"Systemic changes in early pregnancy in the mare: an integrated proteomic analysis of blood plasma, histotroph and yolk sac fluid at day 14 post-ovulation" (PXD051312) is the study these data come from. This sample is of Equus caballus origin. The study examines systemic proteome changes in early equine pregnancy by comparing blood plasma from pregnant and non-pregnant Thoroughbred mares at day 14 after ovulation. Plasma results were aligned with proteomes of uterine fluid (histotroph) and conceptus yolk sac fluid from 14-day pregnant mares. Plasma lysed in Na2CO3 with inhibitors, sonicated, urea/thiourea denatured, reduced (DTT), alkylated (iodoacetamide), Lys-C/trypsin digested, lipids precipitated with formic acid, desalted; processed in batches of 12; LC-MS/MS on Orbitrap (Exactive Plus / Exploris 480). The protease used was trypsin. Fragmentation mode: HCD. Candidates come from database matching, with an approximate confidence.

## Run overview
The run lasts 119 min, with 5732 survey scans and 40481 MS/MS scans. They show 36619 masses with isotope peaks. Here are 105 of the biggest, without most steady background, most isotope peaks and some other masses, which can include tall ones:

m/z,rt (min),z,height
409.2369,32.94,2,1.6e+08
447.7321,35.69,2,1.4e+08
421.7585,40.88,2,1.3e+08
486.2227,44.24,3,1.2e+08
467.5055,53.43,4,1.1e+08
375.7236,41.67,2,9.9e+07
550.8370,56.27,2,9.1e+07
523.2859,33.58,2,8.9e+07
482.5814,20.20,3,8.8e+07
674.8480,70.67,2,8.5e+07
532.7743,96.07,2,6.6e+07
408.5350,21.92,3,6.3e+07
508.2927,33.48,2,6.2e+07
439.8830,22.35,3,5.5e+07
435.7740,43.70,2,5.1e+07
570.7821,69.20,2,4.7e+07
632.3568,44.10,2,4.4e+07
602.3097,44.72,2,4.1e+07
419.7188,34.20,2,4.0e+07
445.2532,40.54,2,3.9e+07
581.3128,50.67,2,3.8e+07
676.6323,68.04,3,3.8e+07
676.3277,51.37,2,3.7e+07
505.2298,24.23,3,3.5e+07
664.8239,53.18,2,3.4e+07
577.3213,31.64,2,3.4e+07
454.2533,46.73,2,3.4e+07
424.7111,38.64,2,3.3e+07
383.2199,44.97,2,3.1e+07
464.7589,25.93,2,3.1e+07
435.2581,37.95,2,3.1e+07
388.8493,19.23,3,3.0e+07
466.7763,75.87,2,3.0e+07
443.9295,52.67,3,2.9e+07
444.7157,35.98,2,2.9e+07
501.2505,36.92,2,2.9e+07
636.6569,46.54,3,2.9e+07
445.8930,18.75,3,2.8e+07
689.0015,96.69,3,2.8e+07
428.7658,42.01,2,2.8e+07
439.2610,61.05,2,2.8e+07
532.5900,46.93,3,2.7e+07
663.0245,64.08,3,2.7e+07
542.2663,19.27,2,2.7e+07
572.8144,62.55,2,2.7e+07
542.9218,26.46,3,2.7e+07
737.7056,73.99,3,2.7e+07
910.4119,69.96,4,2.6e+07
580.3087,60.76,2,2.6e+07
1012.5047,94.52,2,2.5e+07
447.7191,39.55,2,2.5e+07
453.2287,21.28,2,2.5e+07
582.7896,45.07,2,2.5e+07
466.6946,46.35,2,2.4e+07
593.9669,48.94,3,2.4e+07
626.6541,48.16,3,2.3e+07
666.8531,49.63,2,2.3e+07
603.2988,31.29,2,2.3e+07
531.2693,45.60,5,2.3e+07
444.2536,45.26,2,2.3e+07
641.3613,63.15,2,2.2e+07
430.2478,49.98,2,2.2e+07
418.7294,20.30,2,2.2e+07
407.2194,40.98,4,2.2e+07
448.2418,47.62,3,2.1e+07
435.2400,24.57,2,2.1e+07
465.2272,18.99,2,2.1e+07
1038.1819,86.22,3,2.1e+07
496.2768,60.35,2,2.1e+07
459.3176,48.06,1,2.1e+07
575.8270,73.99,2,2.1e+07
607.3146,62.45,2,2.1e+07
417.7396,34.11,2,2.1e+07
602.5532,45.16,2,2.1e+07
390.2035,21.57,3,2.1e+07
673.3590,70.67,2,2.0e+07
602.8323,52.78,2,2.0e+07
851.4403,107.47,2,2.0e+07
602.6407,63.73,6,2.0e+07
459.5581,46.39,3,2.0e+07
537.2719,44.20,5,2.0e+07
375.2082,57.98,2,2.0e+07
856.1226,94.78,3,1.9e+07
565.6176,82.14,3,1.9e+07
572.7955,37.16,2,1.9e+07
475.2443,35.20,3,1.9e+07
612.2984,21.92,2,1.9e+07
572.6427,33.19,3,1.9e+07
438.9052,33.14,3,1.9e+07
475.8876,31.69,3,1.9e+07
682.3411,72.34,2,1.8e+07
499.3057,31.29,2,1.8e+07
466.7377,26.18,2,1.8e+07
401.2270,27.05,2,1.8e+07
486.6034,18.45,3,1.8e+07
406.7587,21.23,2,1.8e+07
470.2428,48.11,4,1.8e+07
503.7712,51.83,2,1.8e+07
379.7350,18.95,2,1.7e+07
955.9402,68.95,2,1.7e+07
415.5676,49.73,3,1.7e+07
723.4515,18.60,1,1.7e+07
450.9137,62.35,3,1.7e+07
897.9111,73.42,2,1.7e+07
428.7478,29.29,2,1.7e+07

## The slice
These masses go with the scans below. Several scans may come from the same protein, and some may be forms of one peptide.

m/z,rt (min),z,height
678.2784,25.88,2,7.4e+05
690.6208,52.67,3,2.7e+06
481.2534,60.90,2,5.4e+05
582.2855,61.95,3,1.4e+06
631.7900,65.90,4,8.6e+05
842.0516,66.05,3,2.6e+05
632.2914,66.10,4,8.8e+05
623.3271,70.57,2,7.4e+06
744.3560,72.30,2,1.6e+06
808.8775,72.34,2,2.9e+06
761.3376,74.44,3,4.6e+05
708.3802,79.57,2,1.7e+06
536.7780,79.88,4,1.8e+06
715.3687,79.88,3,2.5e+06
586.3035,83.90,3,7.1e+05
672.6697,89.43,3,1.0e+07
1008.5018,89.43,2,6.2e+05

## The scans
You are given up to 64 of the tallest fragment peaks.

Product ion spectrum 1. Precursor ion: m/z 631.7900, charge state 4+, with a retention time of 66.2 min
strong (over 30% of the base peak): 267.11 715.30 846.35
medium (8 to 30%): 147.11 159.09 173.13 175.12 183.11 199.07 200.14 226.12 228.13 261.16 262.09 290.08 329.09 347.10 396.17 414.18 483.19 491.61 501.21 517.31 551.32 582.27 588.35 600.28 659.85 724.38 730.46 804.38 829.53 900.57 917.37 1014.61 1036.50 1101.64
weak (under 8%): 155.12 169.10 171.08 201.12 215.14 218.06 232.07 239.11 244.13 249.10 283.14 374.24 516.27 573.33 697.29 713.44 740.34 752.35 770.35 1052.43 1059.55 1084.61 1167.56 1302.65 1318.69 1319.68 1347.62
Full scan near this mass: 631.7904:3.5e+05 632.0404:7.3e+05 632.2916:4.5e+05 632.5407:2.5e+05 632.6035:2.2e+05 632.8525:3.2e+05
Ion assignments: 147.11 = y1, 173.13 = int. VT-CO, 183.11 = int. VT-H2O, 200.14 = int. LN-CO, 201.12 = int. VT, 218.06 = int. GC(+57.02), 228.13 = int. LN, 232.07 = int. AC(+57.02), 239.11 = a2, 244.13 = y2-NH3, 249.10 = b2-H2O, 261.16 = y2, 262.09 = int. C(+57.02)E-CO, 267.11 = b2, 290.08 = int. C(+57.02)E, 329.09 = int. C(+57.02)EG-H2O, 347.10 = int. C(+57.02)EG, 374.24 = y3, 396.17 = b3-H2O, 414.18 = b3, 483.19 = b4-H2O, 501.21 = b4, 551.32 = y10^2, 582.27 = b5-H2O, 600.28 = b5, 659.85 = y12^2, 697.29 = b6-H2O, 713.44 = y6-NH3, 715.30 = b6, 724.38 = y13^2, 730.46 = y6, 804.38 = y14^2, 829.53 = y7, 846.35 = b7, 900.57 = y8, 917.37 = b8, 1014.61 = y9, 1084.61 = y10-NH3, 1101.64 = y10, 1318.69 = y12
Peptide: HEFSVDMAC(+57.02)EGC(+57.02)SNAVTRVLNK (0.99)

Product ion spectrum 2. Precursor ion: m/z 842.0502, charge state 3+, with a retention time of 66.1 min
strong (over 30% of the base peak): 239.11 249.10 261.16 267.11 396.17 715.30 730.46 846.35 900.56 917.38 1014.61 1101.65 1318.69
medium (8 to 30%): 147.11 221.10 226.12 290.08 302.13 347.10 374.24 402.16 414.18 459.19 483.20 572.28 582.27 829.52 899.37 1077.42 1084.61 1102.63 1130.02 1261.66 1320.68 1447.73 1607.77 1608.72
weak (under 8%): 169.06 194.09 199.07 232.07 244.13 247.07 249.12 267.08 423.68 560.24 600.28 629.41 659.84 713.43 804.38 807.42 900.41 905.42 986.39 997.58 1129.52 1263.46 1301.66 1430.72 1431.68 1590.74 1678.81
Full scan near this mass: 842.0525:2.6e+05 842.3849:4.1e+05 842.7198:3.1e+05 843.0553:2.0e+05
Same neutral mass as scan 1, at another charge and at about the same time. The peaks in common include scan 1's y6, y7, y8, y9, y10, y12, y12^2 and y14^2.
Ion assignments: 147.11 = y1, 232.07 = int. AC(+57.02), 239.11 = a2, 244.13 = y2-NH3, 247.07 = int. DM, 249.10 = b2-H2O, 261.16 = y2, 267.11 = b2, 290.08 = int. C(+57.02)E, 302.13 = int. SVD, 347.10 = int. C(+57.02)EG, 374.24 = y3, 396.17 = b3-H2O, 414.18 = b3, 423.68 = b7^2, 459.19 = b8^2, 483.20 = b4-H2O, 572.28 = a5, 582.27 = b5-H2O, 600.28 = b5, 629.41 = y5, 659.84 = y12^2, 713.43 = y6-NH3, 715.30 = b6, 730.46 = y6, 804.38 = y14^2, 829.52 = y7, 846.35 = b7, 899.37 = b8-H2O, 900.56 = y8, 905.42 = y16^2, 917.38 = b8, 997.58 = y9-NH3, 1014.61 = y9, 1077.42 = b9, 1084.61 = y10-NH3, 1101.65 = y10, 1129.52 = y20^2, 1261.66 = y11, 1263.46 = b11, 1301.66 = y12-NH3, 1318.69 = y12, 1430.72 = y13-NH3, 1447.73 = y13, 1590.74 = y14-NH3, 1607.77 = y14, 1678.81 = y15
Peptide: HEFSVDMAC(+57.02)EGC(+57.02)SNAVTRVLNK (0.99)

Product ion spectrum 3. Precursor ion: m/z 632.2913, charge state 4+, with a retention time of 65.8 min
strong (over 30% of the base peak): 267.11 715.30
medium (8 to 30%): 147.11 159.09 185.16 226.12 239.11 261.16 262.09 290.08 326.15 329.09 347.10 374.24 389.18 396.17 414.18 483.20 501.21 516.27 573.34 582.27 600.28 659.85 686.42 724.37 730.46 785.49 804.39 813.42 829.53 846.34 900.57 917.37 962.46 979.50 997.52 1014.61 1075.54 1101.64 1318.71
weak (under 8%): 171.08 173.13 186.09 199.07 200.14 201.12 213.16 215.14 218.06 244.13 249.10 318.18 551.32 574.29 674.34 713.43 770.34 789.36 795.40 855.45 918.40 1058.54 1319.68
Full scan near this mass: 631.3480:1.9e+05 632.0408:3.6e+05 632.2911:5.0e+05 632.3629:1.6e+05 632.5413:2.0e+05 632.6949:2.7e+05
Ion assignments: 147.11 = y1, 173.13 = int. VT-CO, 185.16 = int. VL-CO, 186.09 = int. NA, 201.12 = int. VT, 213.16 = int. VL, 218.06 = int. GC(+57.02), 239.11 = a2, 244.13 = y2-NH3, 249.10 = b2-H2O, 261.16 = y2, 262.09 = int. C(+57.02)E-CO, 267.11 = b2, 290.08 = int. C(+57.02)E, 329.09 = int. C(+57.02)EG-H2O, 347.10 = int. C(+57.02)EG, 374.24 = y3, 396.17 = b3-H2O, 414.18 = b3, 483.20 = b4-H2O, 501.21 = b4, 551.32 = y10^2, 582.27 = b5-H2O, 600.28 = b5, 659.85 = y12^2, 713.43 = y6-NH3, 715.30 = b6, 724.37 = y13^2, 730.46 = y6, 804.39 = y14^2, 829.53 = y7, 846.34 = b7, 900.57 = y8, 1014.61 = y9, 1101.64 = y10
Peptide: HEFSVDMAC(+57.02)EGC(+57.02)SNAVTRVLNK via the M+2 peak (0.99)

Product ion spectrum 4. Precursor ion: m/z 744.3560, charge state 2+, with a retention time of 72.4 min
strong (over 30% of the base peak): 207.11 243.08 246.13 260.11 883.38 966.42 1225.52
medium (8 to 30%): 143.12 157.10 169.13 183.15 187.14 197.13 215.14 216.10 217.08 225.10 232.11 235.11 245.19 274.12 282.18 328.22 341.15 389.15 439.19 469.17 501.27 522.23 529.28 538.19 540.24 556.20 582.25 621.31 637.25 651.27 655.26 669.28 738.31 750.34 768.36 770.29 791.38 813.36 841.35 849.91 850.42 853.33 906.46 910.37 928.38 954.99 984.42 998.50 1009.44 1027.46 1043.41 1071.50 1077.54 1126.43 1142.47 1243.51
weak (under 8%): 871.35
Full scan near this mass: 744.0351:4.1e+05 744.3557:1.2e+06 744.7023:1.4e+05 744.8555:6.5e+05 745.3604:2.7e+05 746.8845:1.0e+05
Ion assignments: 232.11 = a2, 245.19 = y2, 260.11 = b2, 328.22 = y3-H2O, 389.15 = int. C(+57.02)ID, 439.19 = int. HSVD, 469.17 = int. DSEH, 813.36 = a7, 841.35 = b7, 910.37 = b8-H2O, 928.38 = b8, 1009.44 = b9-H2O, 1027.46 = b9, 1142.47 = b10, 1225.52 = b11-H2O
Peptide: VC(+57.02)IDSEHSVDTLL (0.99)

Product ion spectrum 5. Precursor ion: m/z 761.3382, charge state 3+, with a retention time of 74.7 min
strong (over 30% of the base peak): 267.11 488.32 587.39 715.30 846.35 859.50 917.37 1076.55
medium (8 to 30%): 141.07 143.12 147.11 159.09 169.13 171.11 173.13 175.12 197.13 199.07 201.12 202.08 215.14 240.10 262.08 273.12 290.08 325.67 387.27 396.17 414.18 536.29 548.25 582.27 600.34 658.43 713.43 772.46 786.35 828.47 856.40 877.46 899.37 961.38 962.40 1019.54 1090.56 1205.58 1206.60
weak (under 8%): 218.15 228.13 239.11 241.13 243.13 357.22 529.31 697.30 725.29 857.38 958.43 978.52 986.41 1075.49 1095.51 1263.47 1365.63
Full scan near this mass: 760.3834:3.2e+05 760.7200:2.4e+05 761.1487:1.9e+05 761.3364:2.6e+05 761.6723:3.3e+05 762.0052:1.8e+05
Compared with scan 2, this peptide measures about 242.14 Da lighter. The peaks in common include that scan's b2, b3, b6, b7, b8 and b11. Shifted by that mass: scan 2's y5 to 387.27 (y3 here), y6 to 488.32 (y4 here), y7 to 587.39 (y5 here), y8 to 658.43 (y6 here), y9 to 772.46 (y7 here).
Ion assignments: 143.12 = int. AV-CO, 171.11 = int. AV, 173.13 = int. VT-CO, 201.12 = int. VT, 202.08 = int. SN, 239.11 = a2, 262.08 = int. C(+57.02)E-CO, 267.11 = b2, 273.12 = int. SNA, 290.08 = int. C(+57.02)E, 357.22 = int. VTR, 387.27 = y3, 396.17 = b3-H2O, 414.18 = b3, 488.32 = y4, 582.27 = b5-H2O, 587.39 = y5, 658.43 = y6, 697.30 = b6-H2O, 715.30 = b6, 772.46 = y7, 846.35 = b7, 859.50 = y8, 899.37 = b8-H2O, 917.37 = b8, 1019.54 = y9, 1076.55 = y10, 1205.58 = y11, 1263.47 = b11, 1365.63 = y12
Peptide: HEFSVDMAC(+57.02)EGC(+57.02)SNAVTRVL (0.99)

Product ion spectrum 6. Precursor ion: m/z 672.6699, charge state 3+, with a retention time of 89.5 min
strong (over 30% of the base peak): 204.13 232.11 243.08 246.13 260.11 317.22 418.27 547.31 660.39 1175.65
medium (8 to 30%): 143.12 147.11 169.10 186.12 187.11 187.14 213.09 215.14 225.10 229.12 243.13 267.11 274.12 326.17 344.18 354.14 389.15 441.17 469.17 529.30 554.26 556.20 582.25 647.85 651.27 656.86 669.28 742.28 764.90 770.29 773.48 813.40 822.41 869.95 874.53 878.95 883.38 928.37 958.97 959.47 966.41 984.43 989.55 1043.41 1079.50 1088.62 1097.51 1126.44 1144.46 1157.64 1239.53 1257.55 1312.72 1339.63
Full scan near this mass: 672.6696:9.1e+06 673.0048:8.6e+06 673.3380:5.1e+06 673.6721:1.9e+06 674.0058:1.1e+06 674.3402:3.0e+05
Ion assignments: 147.11 = y1, 186.12 = y2-H2O, 187.11 = y2-NH3, 187.14 = int. TL-CO, 204.13 = y2, 215.14 = int. TL, 225.10 = int. HS, 229.12 = int. ID, 232.11 = a2, 243.13 = int. LE, 246.13 = int. C(+57.02)I-CO, 260.11 = b2, 267.11 = int. EH, 274.12 = int. C(+57.02)I, 317.22 = y3, 326.17 = int. LET-H2O, 344.18 = int. LET, 354.14 = int. SEH, 389.15 = int. C(+57.02)ID, 418.27 = y4, 441.17 = int. SEHS, 469.17 = int. DSEH, 529.30 = y5-H2O, 547.31 = y5, 647.85 = y12-H2O^2, 656.86 = y12^2, 660.39 = y6, 764.90 = y14^2, 773.48 = y7, 813.40 = y15-H2O^2, 822.41 = y15^2, 869.95 = y16-H2O^2, 874.53 = y8, 878.95 = y16^2, 958.97 = y17^2, 959.47 = y17^2 M+1, 989.55 = y9, 1088.62 = y10, 1157.64 = y11-H2O, 1175.65 = y11, 1312.72 = y12
Peptide: VC(+57.02)IDSEHSVDTLLETLGK (0.99)

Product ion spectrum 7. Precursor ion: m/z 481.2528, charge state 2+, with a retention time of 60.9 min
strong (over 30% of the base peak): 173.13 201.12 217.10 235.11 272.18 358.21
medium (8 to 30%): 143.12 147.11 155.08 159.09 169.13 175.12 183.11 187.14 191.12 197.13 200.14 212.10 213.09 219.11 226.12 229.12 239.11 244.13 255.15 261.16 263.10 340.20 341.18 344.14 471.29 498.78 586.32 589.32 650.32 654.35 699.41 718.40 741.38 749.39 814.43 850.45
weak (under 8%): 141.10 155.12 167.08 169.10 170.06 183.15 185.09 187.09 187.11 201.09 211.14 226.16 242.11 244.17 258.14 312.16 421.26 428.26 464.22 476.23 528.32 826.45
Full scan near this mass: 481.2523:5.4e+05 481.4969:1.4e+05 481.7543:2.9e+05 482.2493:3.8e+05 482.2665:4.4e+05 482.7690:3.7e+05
Ion assignments: 147.11 = y1, 235.11 = a2, 244.13 = y2-NH3, 261.16 = y2, 263.10 = b2, 340.20 = y3-H2O, 341.18 = y3-NH3, 344.14 = int. DID, 358.21 = y3, 471.29 = y4, 586.32 = y5, 699.41 = y6, 814.43 = y7
Peptide: FDIDLPNK (0.99)

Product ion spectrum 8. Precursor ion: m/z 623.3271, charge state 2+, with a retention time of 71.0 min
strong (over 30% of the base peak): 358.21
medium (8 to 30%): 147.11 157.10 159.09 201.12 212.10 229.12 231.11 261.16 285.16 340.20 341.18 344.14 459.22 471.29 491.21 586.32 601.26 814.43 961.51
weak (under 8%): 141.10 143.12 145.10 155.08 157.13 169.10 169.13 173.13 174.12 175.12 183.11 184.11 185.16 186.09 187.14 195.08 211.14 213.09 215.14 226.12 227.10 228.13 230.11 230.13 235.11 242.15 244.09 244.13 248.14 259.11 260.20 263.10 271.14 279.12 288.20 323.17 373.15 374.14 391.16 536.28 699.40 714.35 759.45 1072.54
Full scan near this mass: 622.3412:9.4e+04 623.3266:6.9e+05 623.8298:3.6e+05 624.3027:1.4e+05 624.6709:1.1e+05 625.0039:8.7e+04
Against scan 7, the neutral mass is about 284.15 Da heavier. Shared peaks include that scan's y1, y2, y3, y4, y5, y6 and y7.
Ion assignments: 147.11 = y1, 157.10 = b2, 184.11 = int. PN-CO, 201.12 = int. DI-CO, 211.14 = int. LP, 212.10 = int. PN, 228.13 = int. VQ, 229.12 = int. DI, 235.11 = int. FD-CO, 244.13 = y2-NH3, 261.16 = y2, 263.10 = int. FD, 285.16 = b3, 340.20 = y3-H2O, 341.18 = y3-NH3, 344.14 = int. DID, 358.21 = y3, 391.16 = int. QFD, 471.29 = y4, 491.21 = int. FDID, 536.28 = y9-H2O^2, 586.32 = y5, 699.40 = y6, 814.43 = y7, 961.51 = y8, 1072.54 = y9-NH3
Peptide: GVQFDIDLPNK (0.99)

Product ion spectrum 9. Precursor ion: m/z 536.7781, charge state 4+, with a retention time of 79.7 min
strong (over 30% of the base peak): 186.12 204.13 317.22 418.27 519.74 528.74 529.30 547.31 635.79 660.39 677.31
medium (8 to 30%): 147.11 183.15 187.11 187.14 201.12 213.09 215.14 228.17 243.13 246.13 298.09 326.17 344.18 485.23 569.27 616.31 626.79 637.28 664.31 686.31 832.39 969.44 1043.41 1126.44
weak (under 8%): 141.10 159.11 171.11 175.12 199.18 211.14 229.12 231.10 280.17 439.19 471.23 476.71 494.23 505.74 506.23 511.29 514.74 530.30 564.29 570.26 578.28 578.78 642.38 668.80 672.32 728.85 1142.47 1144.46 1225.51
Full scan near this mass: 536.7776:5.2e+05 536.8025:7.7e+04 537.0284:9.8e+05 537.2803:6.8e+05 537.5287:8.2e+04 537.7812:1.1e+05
Against scan 6, the neutral mass is about 128.10 Da heavier. The peaks in common include scan 6's y1, y2, y3, y4, y5 and y6.
Ion assignments: 147.11 = y1, 159.11 = y3^2, 171.11 = int. LG, 186.12 = y2-H2O, 187.11 = y2-NH3, 187.14 = int. TL-CO, 201.12 = y4-NH3^2, 204.13 = y2, 211.14 = b2-NH3, 213.09 = int. ET-H2O, 215.14 = int. TL, 228.17 = b2, 229.12 = int. ID, 231.10 = int. ET, 243.13 = int. LE, 317.22 = y3, 326.17 = int. LET-H2O, 344.18 = int. LET, 418.27 = y4, 439.19 = int. HSVD, 476.71 = b8-NH3^2, 485.23 = b8^2, 519.74 = b9-H2O^2, 528.74 = b9^2, 547.31 = y5, 569.27 = b10-H2O^2, 578.28 = b10^2, 578.78 = b10^2 M+1, 616.31 = b5, 626.79 = b11-H2O^2, 635.79 = b11^2, 642.38 = y6-H2O, 660.39 = y6, 677.31 = b12-H2O^2, 686.31 = b12^2, 832.39 = b7, 969.44 = b8
Peptide: KVC(+57.02)IDSEHSVDTLLETLGK (0.99)

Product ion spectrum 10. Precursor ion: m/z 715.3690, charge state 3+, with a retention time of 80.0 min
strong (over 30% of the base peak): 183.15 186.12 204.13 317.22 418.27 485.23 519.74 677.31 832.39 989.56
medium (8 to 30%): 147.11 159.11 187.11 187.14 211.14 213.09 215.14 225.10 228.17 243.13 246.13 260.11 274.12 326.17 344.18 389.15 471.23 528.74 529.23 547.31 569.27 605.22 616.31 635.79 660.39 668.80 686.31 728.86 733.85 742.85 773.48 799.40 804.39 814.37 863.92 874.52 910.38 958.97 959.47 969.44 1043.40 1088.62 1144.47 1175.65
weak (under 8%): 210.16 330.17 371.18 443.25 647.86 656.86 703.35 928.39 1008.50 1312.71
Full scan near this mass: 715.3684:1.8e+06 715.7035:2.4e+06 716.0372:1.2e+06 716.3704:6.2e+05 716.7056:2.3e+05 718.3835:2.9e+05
Same neutral mass as scan 9, at another charge and at about the same time. Shared peaks include scan 9's b12^2, y1, y2, y3, y3^2, y4, y5 and y6.
Ion assignments: 147.11 = y1, 159.11 = y3^2, 186.12 = y2-H2O, 187.11 = y2-NH3, 187.14 = int. TL-CO, 204.13 = y2, 210.16 = b2-H2O, 211.14 = b2-NH3, 215.14 = int. TL, 225.10 = int. HS, 228.17 = b2, 243.13 = int. LE, 246.13 = int. C(+57.02)I-CO, 260.11 = int. VC(+57.02), 274.12 = int. C(+57.02)I, 317.22 = y3, 326.17 = int. LET-H2O, 330.17 = int. DTL, 344.18 = int. LET, 371.18 = b3-NH3, 389.15 = int. C(+57.02)ID, 418.27 = y4, 443.25 = int. DTLL, 485.23 = b8^2, 519.74 = b9-H2O^2, 528.74 = b9^2, 547.31 = y5, 569.27 = b10-H2O^2, 616.31 = b5, 635.79 = b11^2, 647.86 = y12-H2O^2, 656.86 = y12^2, 660.39 = y6, 677.31 = b12-H2O^2, 686.31 = b12^2, 703.35 = b6, 733.85 = b13-H2O^2, 742.85 = b13^2, 773.48 = y7, 799.40 = b14^2, 804.39 = a7, 814.37 = b7-H2O, 832.39 = b7, 863.92 = b15^2, 874.52 = y8, 958.97 = y17^2, 959.47 = y17^2 M+1, 969.44 = b8, 989.56 = y9, 1008.50 = y18^2, 1088.62 = y10, 1175.65 = y11, 1312.71 = y12
Peptide: KVC(+57.02)IDSEHSVDTLLETLGK (0.99)

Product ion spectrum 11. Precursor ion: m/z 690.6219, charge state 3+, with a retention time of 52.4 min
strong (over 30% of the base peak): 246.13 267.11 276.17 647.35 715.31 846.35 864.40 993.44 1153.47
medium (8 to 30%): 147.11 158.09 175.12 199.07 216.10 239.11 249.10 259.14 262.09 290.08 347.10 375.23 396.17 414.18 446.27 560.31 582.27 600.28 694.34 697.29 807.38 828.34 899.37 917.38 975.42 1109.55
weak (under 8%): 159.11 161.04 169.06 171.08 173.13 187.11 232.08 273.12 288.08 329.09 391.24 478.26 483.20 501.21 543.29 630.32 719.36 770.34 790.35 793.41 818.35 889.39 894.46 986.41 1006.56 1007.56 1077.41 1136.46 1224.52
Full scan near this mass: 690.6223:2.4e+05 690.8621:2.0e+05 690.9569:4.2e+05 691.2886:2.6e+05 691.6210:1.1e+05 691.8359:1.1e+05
Compared with scan 5, the neutral mass is about 212.15 Da lighter. Shared peaks include that scan's b2, b3, b6, b7 and b8. Moved by the same mass: scan 5's y3 to 175.12 (y1 here), y4 to 276.17 (y2 here), y5 to 375.23 (y3 here), y6 to 446.27 (y4 here), y7 to 560.31 (y5 here).
Ion assignments: 158.09 = y1-NH3, 159.11 = int. SV-CO, 175.12 = y1, 187.11 = int. SV, 232.08 = int. AC(+57.02), 239.11 = a2, 249.10 = b2-H2O, 259.14 = y2-NH3, 262.09 = int. C(+57.02)E-CO, 267.11 = b2, 273.12 = int. SNA, 276.17 = y2, 290.08 = int. C(+57.02)E, 329.09 = int. C(+57.02)EG-H2O, 347.10 = int. C(+57.02)EG, 375.23 = y3, 396.17 = b3-H2O, 414.18 = b3, 446.27 = y4, 483.20 = b4-H2O, 501.21 = b4, 543.29 = y5-NH3, 560.31 = y5, 582.27 = b5-H2O, 600.28 = b5, 630.32 = y6-NH3, 647.35 = y6, 697.29 = b6-H2O, 715.31 = b6, 790.35 = y7-NH3, 807.38 = y7, 818.35 = a7, 828.34 = b7-H2O, 846.35 = b7, 864.40 = y8, 889.39 = a8, 899.37 = b8-H2O, 917.38 = b8, 975.42 = y9-H2O, 993.44 = y9, 1077.41 = b9, 1136.46 = y10-NH3, 1153.47 = y10, 1224.52 = y11
Peptide: HEFSVDMAC(+57.02)EGC(+57.02)SNAVTR (0.99)

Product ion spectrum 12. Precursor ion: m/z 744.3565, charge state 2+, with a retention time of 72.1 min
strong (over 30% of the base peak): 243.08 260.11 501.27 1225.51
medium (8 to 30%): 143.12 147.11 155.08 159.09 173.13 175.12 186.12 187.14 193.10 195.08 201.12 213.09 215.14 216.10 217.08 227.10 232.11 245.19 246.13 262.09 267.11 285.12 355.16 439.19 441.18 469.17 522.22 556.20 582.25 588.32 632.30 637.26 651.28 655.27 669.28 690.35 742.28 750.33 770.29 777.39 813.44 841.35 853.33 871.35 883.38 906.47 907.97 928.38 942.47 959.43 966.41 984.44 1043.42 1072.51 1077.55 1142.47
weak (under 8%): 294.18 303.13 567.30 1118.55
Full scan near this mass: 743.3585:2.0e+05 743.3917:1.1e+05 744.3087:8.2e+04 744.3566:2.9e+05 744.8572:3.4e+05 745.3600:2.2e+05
The same precursor as scan 4 and at about the same time. The peaks in common include scan 4's b2, b7, b8, b10 and y2.
Ion assignments: 232.11 = a2, 245.19 = y2, 260.11 = b2, 439.19 = int. HSVD, 469.17 = int. DSEH, 841.35 = b7, 928.38 = b8, 1142.47 = b10, 1225.51 = b11-H2O
Peptide: VC(+57.02)IDSEHSVDTLL (0.80)

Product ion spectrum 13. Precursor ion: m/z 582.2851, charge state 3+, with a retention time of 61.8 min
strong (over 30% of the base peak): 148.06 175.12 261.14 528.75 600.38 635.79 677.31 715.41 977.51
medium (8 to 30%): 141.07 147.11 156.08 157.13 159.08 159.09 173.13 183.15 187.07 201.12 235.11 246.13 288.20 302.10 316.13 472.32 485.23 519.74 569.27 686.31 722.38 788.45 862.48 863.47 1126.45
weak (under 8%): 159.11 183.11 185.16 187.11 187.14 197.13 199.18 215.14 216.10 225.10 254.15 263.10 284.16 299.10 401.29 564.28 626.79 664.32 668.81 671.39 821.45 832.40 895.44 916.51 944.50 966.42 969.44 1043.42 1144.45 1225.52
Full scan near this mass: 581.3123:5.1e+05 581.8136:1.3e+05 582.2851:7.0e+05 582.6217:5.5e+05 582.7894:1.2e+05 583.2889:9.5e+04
Compared with scan 9, this peptide measures about 399.25 Da lighter. The peaks in common include that scan's b7, b8, b8^2, b9^2, b11^2 and b12^2. Moved by the same mass: that scan's y5 to 148.06 (y1 here), y6 to 261.14 (y2 here).
Ion assignments: 148.06 = y1, 261.14 = y2, 485.23 = b8^2, 519.74 = b9-H2O^2, 528.75 = b9^2, 569.27 = b10-H2O^2, 626.79 = b11-H2O^2, 635.79 = b11^2, 677.31 = b12-H2O^2, 686.31 = b12^2, 832.40 = b7, 895.44 = y8-H2O, 969.44 = b8
Peptide: KVC(+57.02)IDSEHSVDTLLE (0.99)

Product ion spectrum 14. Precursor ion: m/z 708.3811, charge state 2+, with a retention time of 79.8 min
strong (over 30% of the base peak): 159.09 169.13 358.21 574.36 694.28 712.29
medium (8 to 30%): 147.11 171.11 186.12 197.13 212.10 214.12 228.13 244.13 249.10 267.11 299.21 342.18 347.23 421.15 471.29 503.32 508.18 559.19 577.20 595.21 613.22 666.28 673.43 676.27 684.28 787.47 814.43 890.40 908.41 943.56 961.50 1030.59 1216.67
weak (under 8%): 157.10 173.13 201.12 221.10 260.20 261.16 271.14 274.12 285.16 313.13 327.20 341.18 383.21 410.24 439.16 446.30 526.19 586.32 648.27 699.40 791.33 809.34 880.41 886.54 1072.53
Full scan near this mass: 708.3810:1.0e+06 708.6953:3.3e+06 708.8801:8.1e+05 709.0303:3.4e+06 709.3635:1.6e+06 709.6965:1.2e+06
Compared with scan 8, this peptide measures about 170.11 Da heavier. Recurring here: scan 8's y1, y2, y3, y4, y5, y6, y7 and y8. Moved by the same mass: that scan's b2 to 327.20 (b4 here).
Ion assignments: 147.11 = y1, 171.11 = b2, 228.13 = b3, 244.13 = y2-NH3, 261.16 = y2, 299.21 = a4, 327.20 = b4, 341.18 = y3-NH3, 358.21 = y3, 471.29 = y4, 586.32 = y5, 699.40 = y6, 814.43 = y7, 961.50 = y8, 1072.53 = y9-NH3
Peptide: LGGVQFDIDLPNK (0.99)

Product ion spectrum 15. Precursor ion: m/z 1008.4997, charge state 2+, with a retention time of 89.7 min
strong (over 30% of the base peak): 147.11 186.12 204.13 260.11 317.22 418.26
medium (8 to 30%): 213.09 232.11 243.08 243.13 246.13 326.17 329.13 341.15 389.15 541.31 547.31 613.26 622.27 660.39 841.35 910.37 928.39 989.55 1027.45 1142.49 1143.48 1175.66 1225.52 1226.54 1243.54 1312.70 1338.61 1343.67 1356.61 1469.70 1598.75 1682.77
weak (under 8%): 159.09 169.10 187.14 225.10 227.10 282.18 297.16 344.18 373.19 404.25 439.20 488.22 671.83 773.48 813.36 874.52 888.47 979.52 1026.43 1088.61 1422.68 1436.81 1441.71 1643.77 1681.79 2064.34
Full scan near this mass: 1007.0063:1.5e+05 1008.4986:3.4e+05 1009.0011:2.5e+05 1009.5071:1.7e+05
The same neutral mass as scan 6, in a different charge state and at about the same time. The peaks in common include that scan's y5, y6, y7, y8, y9, y10, y11 and y12.
Ion assignments: 147.11 = y1, 186.12 = y2-H2O, 204.13 = y2, 225.10 = int. HS, 232.11 = a2, 243.13 = int. LE, 260.11 = b2, 317.22 = y3, 326.17 = int. LET-H2O, 344.18 = int. LET, 373.19 = b3, 389.15 = int. C(+57.02)ID, 418.26 = y4, 439.20 = int. HSVD, 488.22 = b4, 547.31 = y5, 613.26 = b11-H2O^2, 622.27 = b11^2, 660.39 = y6, 773.48 = y7, 841.35 = b7, 874.52 = y8, 910.37 = b8-H2O, 928.39 = b8, 989.55 = y9, 1027.45 = b9, 1088.61 = y10, 1142.49 = b10, 1175.66 = y11, 1225.52 = b11-H2O, 1243.54 = b11, 1312.70 = y12, 1338.61 = b12-H2O, 1356.61 = b12, 1469.70 = b13, 1598.75 = b14, 1681.79 = b15-H2O
Peptide: VC(+57.02)IDSEHSVDTLLETLGK (0.99)

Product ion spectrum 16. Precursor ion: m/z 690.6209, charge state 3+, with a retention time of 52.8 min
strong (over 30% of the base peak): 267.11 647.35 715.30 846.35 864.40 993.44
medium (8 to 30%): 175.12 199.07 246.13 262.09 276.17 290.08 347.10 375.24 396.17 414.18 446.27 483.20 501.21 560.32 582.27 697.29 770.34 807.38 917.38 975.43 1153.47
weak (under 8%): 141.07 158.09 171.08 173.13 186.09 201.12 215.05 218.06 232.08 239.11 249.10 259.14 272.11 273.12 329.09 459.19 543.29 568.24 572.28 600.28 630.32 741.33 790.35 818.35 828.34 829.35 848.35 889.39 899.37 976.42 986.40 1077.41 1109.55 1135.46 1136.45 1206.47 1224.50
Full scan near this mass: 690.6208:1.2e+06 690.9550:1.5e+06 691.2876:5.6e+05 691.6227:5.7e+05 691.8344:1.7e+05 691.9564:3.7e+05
Same precursor as scan 11 and at about the same time. The peaks in common include scan 11's y3, y4, y5, y6, y7, y8, y9 and y10.
Ion assignments: 158.09 = y1-NH3, 173.13 = int. VT-CO, 175.12 = y1, 186.09 = int. NA, 201.12 = int. VT, 218.06 = int. GC(+57.02), 232.08 = int. AC(+57.02), 239.11 = a2, 249.10 = b2-H2O, 259.14 = y2-NH3, 262.09 = int. C(+57.02)E-CO, 267.11 = b2, 273.12 = int. SNA, 276.17 = y2, 290.08 = int. C(+57.02)E, 329.09 = int. C(+57.02)EG-H2O, 347.10 = int. C(+57.02)EG, 375.24 = y3, 396.17 = b3-H2O, 414.18 = b3, 446.27 = y4, 459.19 = b8^2, 483.20 = b4-H2O, 501.21 = b4, 543.29 = y5-NH3, 560.32 = y5, 568.24 = y10-H2O^2, 572.28 = a5, 582.27 = b5-H2O, 600.28 = b5, 630.32 = y6-NH3, 647.35 = y6, 697.29 = b6-H2O, 715.30 = b6, 790.35 = y7-NH3, 807.38 = y7, 818.35 = a7, 828.34 = b7-H2O, 846.35 = b7, 864.40 = y8, 889.39 = a8, 899.37 = b8-H2O, 917.38 = b8, 975.43 = y9-H2O, 976.42 = y9-NH3, 993.44 = y9, 1077.41 = b9, 1135.46 = y10-H2O, 1136.45 = y10-NH3, 1153.47 = y10
Peptide: HEFSVDMAC(+57.02)EGC(+57.02)SNAVTR (0.99)

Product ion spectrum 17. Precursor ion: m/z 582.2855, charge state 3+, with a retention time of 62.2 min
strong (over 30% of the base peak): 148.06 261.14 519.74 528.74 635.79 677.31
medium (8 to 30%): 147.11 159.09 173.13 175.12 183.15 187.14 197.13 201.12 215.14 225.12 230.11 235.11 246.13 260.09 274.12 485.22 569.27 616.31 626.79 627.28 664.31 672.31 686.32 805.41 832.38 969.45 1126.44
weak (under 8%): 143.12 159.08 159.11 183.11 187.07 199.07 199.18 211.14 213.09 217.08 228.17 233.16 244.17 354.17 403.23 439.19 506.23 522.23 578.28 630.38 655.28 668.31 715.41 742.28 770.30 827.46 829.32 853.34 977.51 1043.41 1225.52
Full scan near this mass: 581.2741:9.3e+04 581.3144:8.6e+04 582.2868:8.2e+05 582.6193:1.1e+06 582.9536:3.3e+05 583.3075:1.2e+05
Same precursor as scan 13 and at about the same time. Recurring here: scan 13's b7, b8, b8^2, b9^2, b11^2, b12^2, y1 and y2.
Ion assignments: 148.06 = y1, 187.14 = int. TL-CO, 197.13 = int. TL-H2O, 199.07 = int. SE-H2O, 211.14 = b2-NH3, 215.14 = int. TL, 217.08 = int. SE, 228.17 = b2, 246.13 = int. C(+57.02)I-CO, 261.14 = y2, 274.12 = int. C(+57.02)I, 439.19 = int. HSVD, 485.22 = b8^2, 519.74 = b9-H2O^2, 528.74 = b9^2, 569.27 = b10-H2O^2, 578.28 = b10^2, 616.31 = b5, 626.79 = b11-H2O^2, 627.28 = b11-NH3^2, 635.79 = b11^2, 677.31 = b12-H2O^2, 686.32 = b12^2, 832.38 = b7, 969.45 = b8
Peptide: KVC(+57.02)IDSEHSVDTLLE (0.99)

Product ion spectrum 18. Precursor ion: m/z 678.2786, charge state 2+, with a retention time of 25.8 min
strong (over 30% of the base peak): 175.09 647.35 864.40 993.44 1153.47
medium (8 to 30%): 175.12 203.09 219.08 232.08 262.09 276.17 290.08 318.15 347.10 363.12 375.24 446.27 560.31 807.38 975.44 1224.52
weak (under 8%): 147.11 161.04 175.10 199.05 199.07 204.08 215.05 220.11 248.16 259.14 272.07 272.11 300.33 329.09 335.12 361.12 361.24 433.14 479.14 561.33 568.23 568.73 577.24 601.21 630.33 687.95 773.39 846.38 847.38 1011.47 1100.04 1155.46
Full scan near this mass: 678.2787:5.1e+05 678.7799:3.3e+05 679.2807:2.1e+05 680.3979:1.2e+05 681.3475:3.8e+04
Against scan 16, the neutral mass is about 714.30 Da lighter. Recurring here: that scan's y3, y4, y5, y6, y7, y8, y9 and y10. Moved by the same mass: scan 16's b8 to 203.09 (b2 here), b9 to 363.12 (b3 here).
Ion assignments: 175.09 = a2, 175.12 = y1, 203.09 = b2, 204.08 = int. AC(+57.02)-CO, 232.08 = int. AC(+57.02), 259.14 = y2-NH3, 262.09 = int. C(+57.02)E-CO, 272.07 = int. C(+57.02)E-H2O, 276.17 = y2, 290.08 = int. C(+57.02)E, 329.09 = int. C(+57.02)EG-H2O, 335.12 = a3, 347.10 = int. C(+57.02)EG, 361.12 = int. AC(+57.02)E, 363.12 = b3, 375.24 = y3, 446.27 = y4, 560.31 = y5, 568.23 = y10-H2O^2, 568.73 = y10-NH3^2, 577.24 = y10^2, 630.33 = y6-NH3, 647.35 = y6, 807.38 = y7, 846.38 = y8-H2O, 847.38 = y8-NH3, 864.40 = y8, 975.44 = y9-H2O, 993.44 = y9, 1153.47 = y10, 1224.52 = y11
Peptide: MAC(+57.02)EGC(+57.02)SNAVTR (0.99)

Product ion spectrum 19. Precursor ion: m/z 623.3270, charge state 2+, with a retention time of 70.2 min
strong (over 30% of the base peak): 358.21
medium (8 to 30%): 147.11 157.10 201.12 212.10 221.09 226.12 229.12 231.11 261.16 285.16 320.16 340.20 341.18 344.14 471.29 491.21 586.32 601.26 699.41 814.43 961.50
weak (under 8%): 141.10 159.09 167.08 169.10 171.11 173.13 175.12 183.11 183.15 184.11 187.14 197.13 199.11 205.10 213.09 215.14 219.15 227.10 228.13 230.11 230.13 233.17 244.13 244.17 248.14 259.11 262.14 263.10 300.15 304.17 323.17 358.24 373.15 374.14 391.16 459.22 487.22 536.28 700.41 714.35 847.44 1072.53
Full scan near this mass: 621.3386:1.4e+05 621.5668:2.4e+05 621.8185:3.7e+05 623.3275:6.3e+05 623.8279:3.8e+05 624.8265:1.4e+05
Same precursor as scan 8. Recurring here: that scan's b3, y1, y2, y3, y4, y5, y7 and y8.
Ion assignments: 147.11 = y1, 157.10 = b2, 184.11 = int. PN-CO, 201.12 = int. DI-CO, 212.10 = int. PN, 228.13 = int. VQ, 229.12 = int. DI, 244.13 = y2-NH3, 261.16 = y2, 263.10 = int. FD, 285.16 = b3, 340.20 = y3-H2O, 341.18 = y3-NH3, 344.14 = int. DID, 358.21 = y3, 391.16 = int. QFD, 471.29 = y4, 491.21 = int. FDID, 536.28 = y9-H2O^2, 586.32 = y5, 814.43 = y7, 961.50 = y8, 1072.53 = y9-NH3
Peptide: GVQFDIDLPNK (0.99)

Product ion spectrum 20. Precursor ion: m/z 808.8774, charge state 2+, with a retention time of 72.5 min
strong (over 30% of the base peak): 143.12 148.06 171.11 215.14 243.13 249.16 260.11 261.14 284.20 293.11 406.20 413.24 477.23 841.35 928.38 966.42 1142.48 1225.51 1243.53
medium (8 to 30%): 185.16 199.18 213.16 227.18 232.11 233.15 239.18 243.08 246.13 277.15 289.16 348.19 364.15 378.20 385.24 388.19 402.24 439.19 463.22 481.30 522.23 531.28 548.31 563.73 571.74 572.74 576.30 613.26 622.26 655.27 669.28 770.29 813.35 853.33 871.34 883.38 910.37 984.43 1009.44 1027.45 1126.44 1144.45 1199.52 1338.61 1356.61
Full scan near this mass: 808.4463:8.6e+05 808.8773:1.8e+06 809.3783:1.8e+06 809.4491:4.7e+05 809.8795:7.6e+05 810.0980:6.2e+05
Against scan 13, this peptide measures about 128.09 Da lighter. Shared peaks include that scan's y1 and y2. Shifted by that mass, divided by the ion's charge: that scan's b8 to 841.35 (b7 here), b11^2 to 571.74 (b10^2 here), b12^2 to 622.26 (b11^2 here).
Ion assignments: 148.06 = y1, 199.18 = int. LL-CO, 215.14 = int. TL, 227.18 = int. LL, 232.11 = a2, 243.13 = y2-H2O, 260.11 = b2, 261.14 = y2, 439.19 = int. HSVD, 571.74 = b10^2, 613.26 = b11-H2O^2, 622.26 = b11^2, 813.35 = a7, 841.35 = b7, 910.37 = b8-H2O, 928.38 = b8, 1009.44 = b9-H2O, 1027.45 = b9, 1142.48 = b10, 1225.51 = b11-H2O, 1243.53 = b11, 1338.61 = b12-H2O, 1356.61 = b12
Peptide: VC(+57.02)IDSEHSVDTLLE (0.99)

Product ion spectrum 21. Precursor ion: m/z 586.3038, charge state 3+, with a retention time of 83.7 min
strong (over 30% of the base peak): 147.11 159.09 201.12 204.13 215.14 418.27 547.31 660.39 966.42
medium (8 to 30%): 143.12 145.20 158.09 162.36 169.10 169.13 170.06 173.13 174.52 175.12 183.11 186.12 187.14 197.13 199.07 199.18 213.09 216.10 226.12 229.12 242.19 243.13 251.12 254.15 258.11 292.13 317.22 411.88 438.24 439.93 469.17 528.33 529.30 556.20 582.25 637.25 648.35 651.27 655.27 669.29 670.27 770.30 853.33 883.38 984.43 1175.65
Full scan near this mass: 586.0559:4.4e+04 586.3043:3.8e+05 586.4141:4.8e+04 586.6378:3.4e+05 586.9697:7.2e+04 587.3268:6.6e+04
Relative to scan 15, the neutral mass is about 259.10 Da lighter. Recurring here: scan 15's y1, y2, y3, y4, y5, y6 and y11. Shifted by that mass: scan 15's b4 to 229.12 (b2 here), b7 to 582.25 (b5 here), b8 to 669.29 (b6 here), b10 to 883.38 (b8 here), b11 to 984.43 (b9 here).
Ion assignments: 147.11 = y1, 186.12 = y2-H2O, 187.14 = int. TL-CO, 197.13 = int. TL-H2O, 201.12 = a2, 204.13 = y2, 215.14 = int. TL, 229.12 = b2, 243.13 = int. LE, 317.22 = y3, 418.27 = y4, 469.17 = int. DSEH, 529.30 = y5-H2O, 547.31 = y5, 582.25 = b5, 648.35 = y12-NH3^2, 651.27 = b6-H2O, 660.39 = y6, 669.29 = b6, 883.38 = b8, 966.42 = b9-H2O, 984.43 = b9, 1175.65 = y11
Peptide: IDSEHSVDTLLETLGK (0.99)

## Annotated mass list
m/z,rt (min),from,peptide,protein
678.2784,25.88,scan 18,MAC(+57.02)EGC(+57.02)SNAVTR,Copper transport protein ATOX1 (A0A9L0RWE3)
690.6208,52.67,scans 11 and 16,HEFSVDMAC(+57.02)EGC(+57.02)SNAVTR,Copper transport protein ATOX1 (A0A9L0RWE3)
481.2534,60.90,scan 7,FDIDLPNK,Copper transport protein ATOX1 (A0A9L0RWE3)
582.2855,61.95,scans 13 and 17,KVC(+57.02)IDSEHSVDTLLE,Copper transport protein ATOX1 (A0A9L0RWE3)
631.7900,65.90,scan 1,HEFSVDMAC(+57.02)EGC(+57.02)SNAVTRVLNK,Copper transport protein ATOX1 (A0A9L0RWE3)
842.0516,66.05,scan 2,HEFSVDMAC(+57.02)EGC(+57.02)SNAVTRVLNK,Copper transport protein ATOX1 (A0A9L0RWE3)
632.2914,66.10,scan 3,HEFSVDMAC(+57.02)EGC(+57.02)SNAVTRVLNK via the M+2 peak,Copper transport protein ATOX1 (A0A9L0RWE3)
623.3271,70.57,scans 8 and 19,GVQFDIDLPNK,Copper transport protein ATOX1 (A0A9L0RWE3)
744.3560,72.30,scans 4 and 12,VC(+57.02)IDSEHSVDTLL,Copper transport protein ATOX1 (A0A9L0RWE3)
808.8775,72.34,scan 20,VC(+57.02)IDSEHSVDTLLE,Copper transport protein ATOX1 (A0A9L0RWE3)
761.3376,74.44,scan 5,HEFSVDMAC(+57.02)EGC(+57.02)SNAVTRVL,Copper transport protein ATOX1 (A0A9L0RWE3)
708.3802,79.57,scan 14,LGGVQFDIDLPNK,Copper transport protein ATOX1 (A0A9L0RWE3)
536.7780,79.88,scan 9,KVC(+57.02)IDSEHSVDTLLETLGK,Copper transport protein ATOX1 (A0A9L0RWE3)
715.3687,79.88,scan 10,KVC(+57.02)IDSEHSVDTLLETLGK,Copper transport protein ATOX1 (A0A9L0RWE3)
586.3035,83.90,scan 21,IDSEHSVDTLLETLGK,Copper transport protein ATOX1 (A0A9L0RWE3)
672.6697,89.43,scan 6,VC(+57.02)IDSEHSVDTLLETLGK,Copper transport protein ATOX1 (A0A9L0RWE3)
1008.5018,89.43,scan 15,VC(+57.02)IDSEHSVDTLLETLGK,Copper transport protein ATOX1 (A0A9L0RWE3)

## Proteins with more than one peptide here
- Scans 1, 2, 3, 4, 5, 6, 7, 8, 9, 10, 11, 13, 14, 15, 16, 17, 18, 19, 20 and 21: 13 peptides of Copper transport protein ATOX1 (A0A9L0RWE3). These scans cover residues 44-97 of its 108 residues. Scan 12 may belong here too.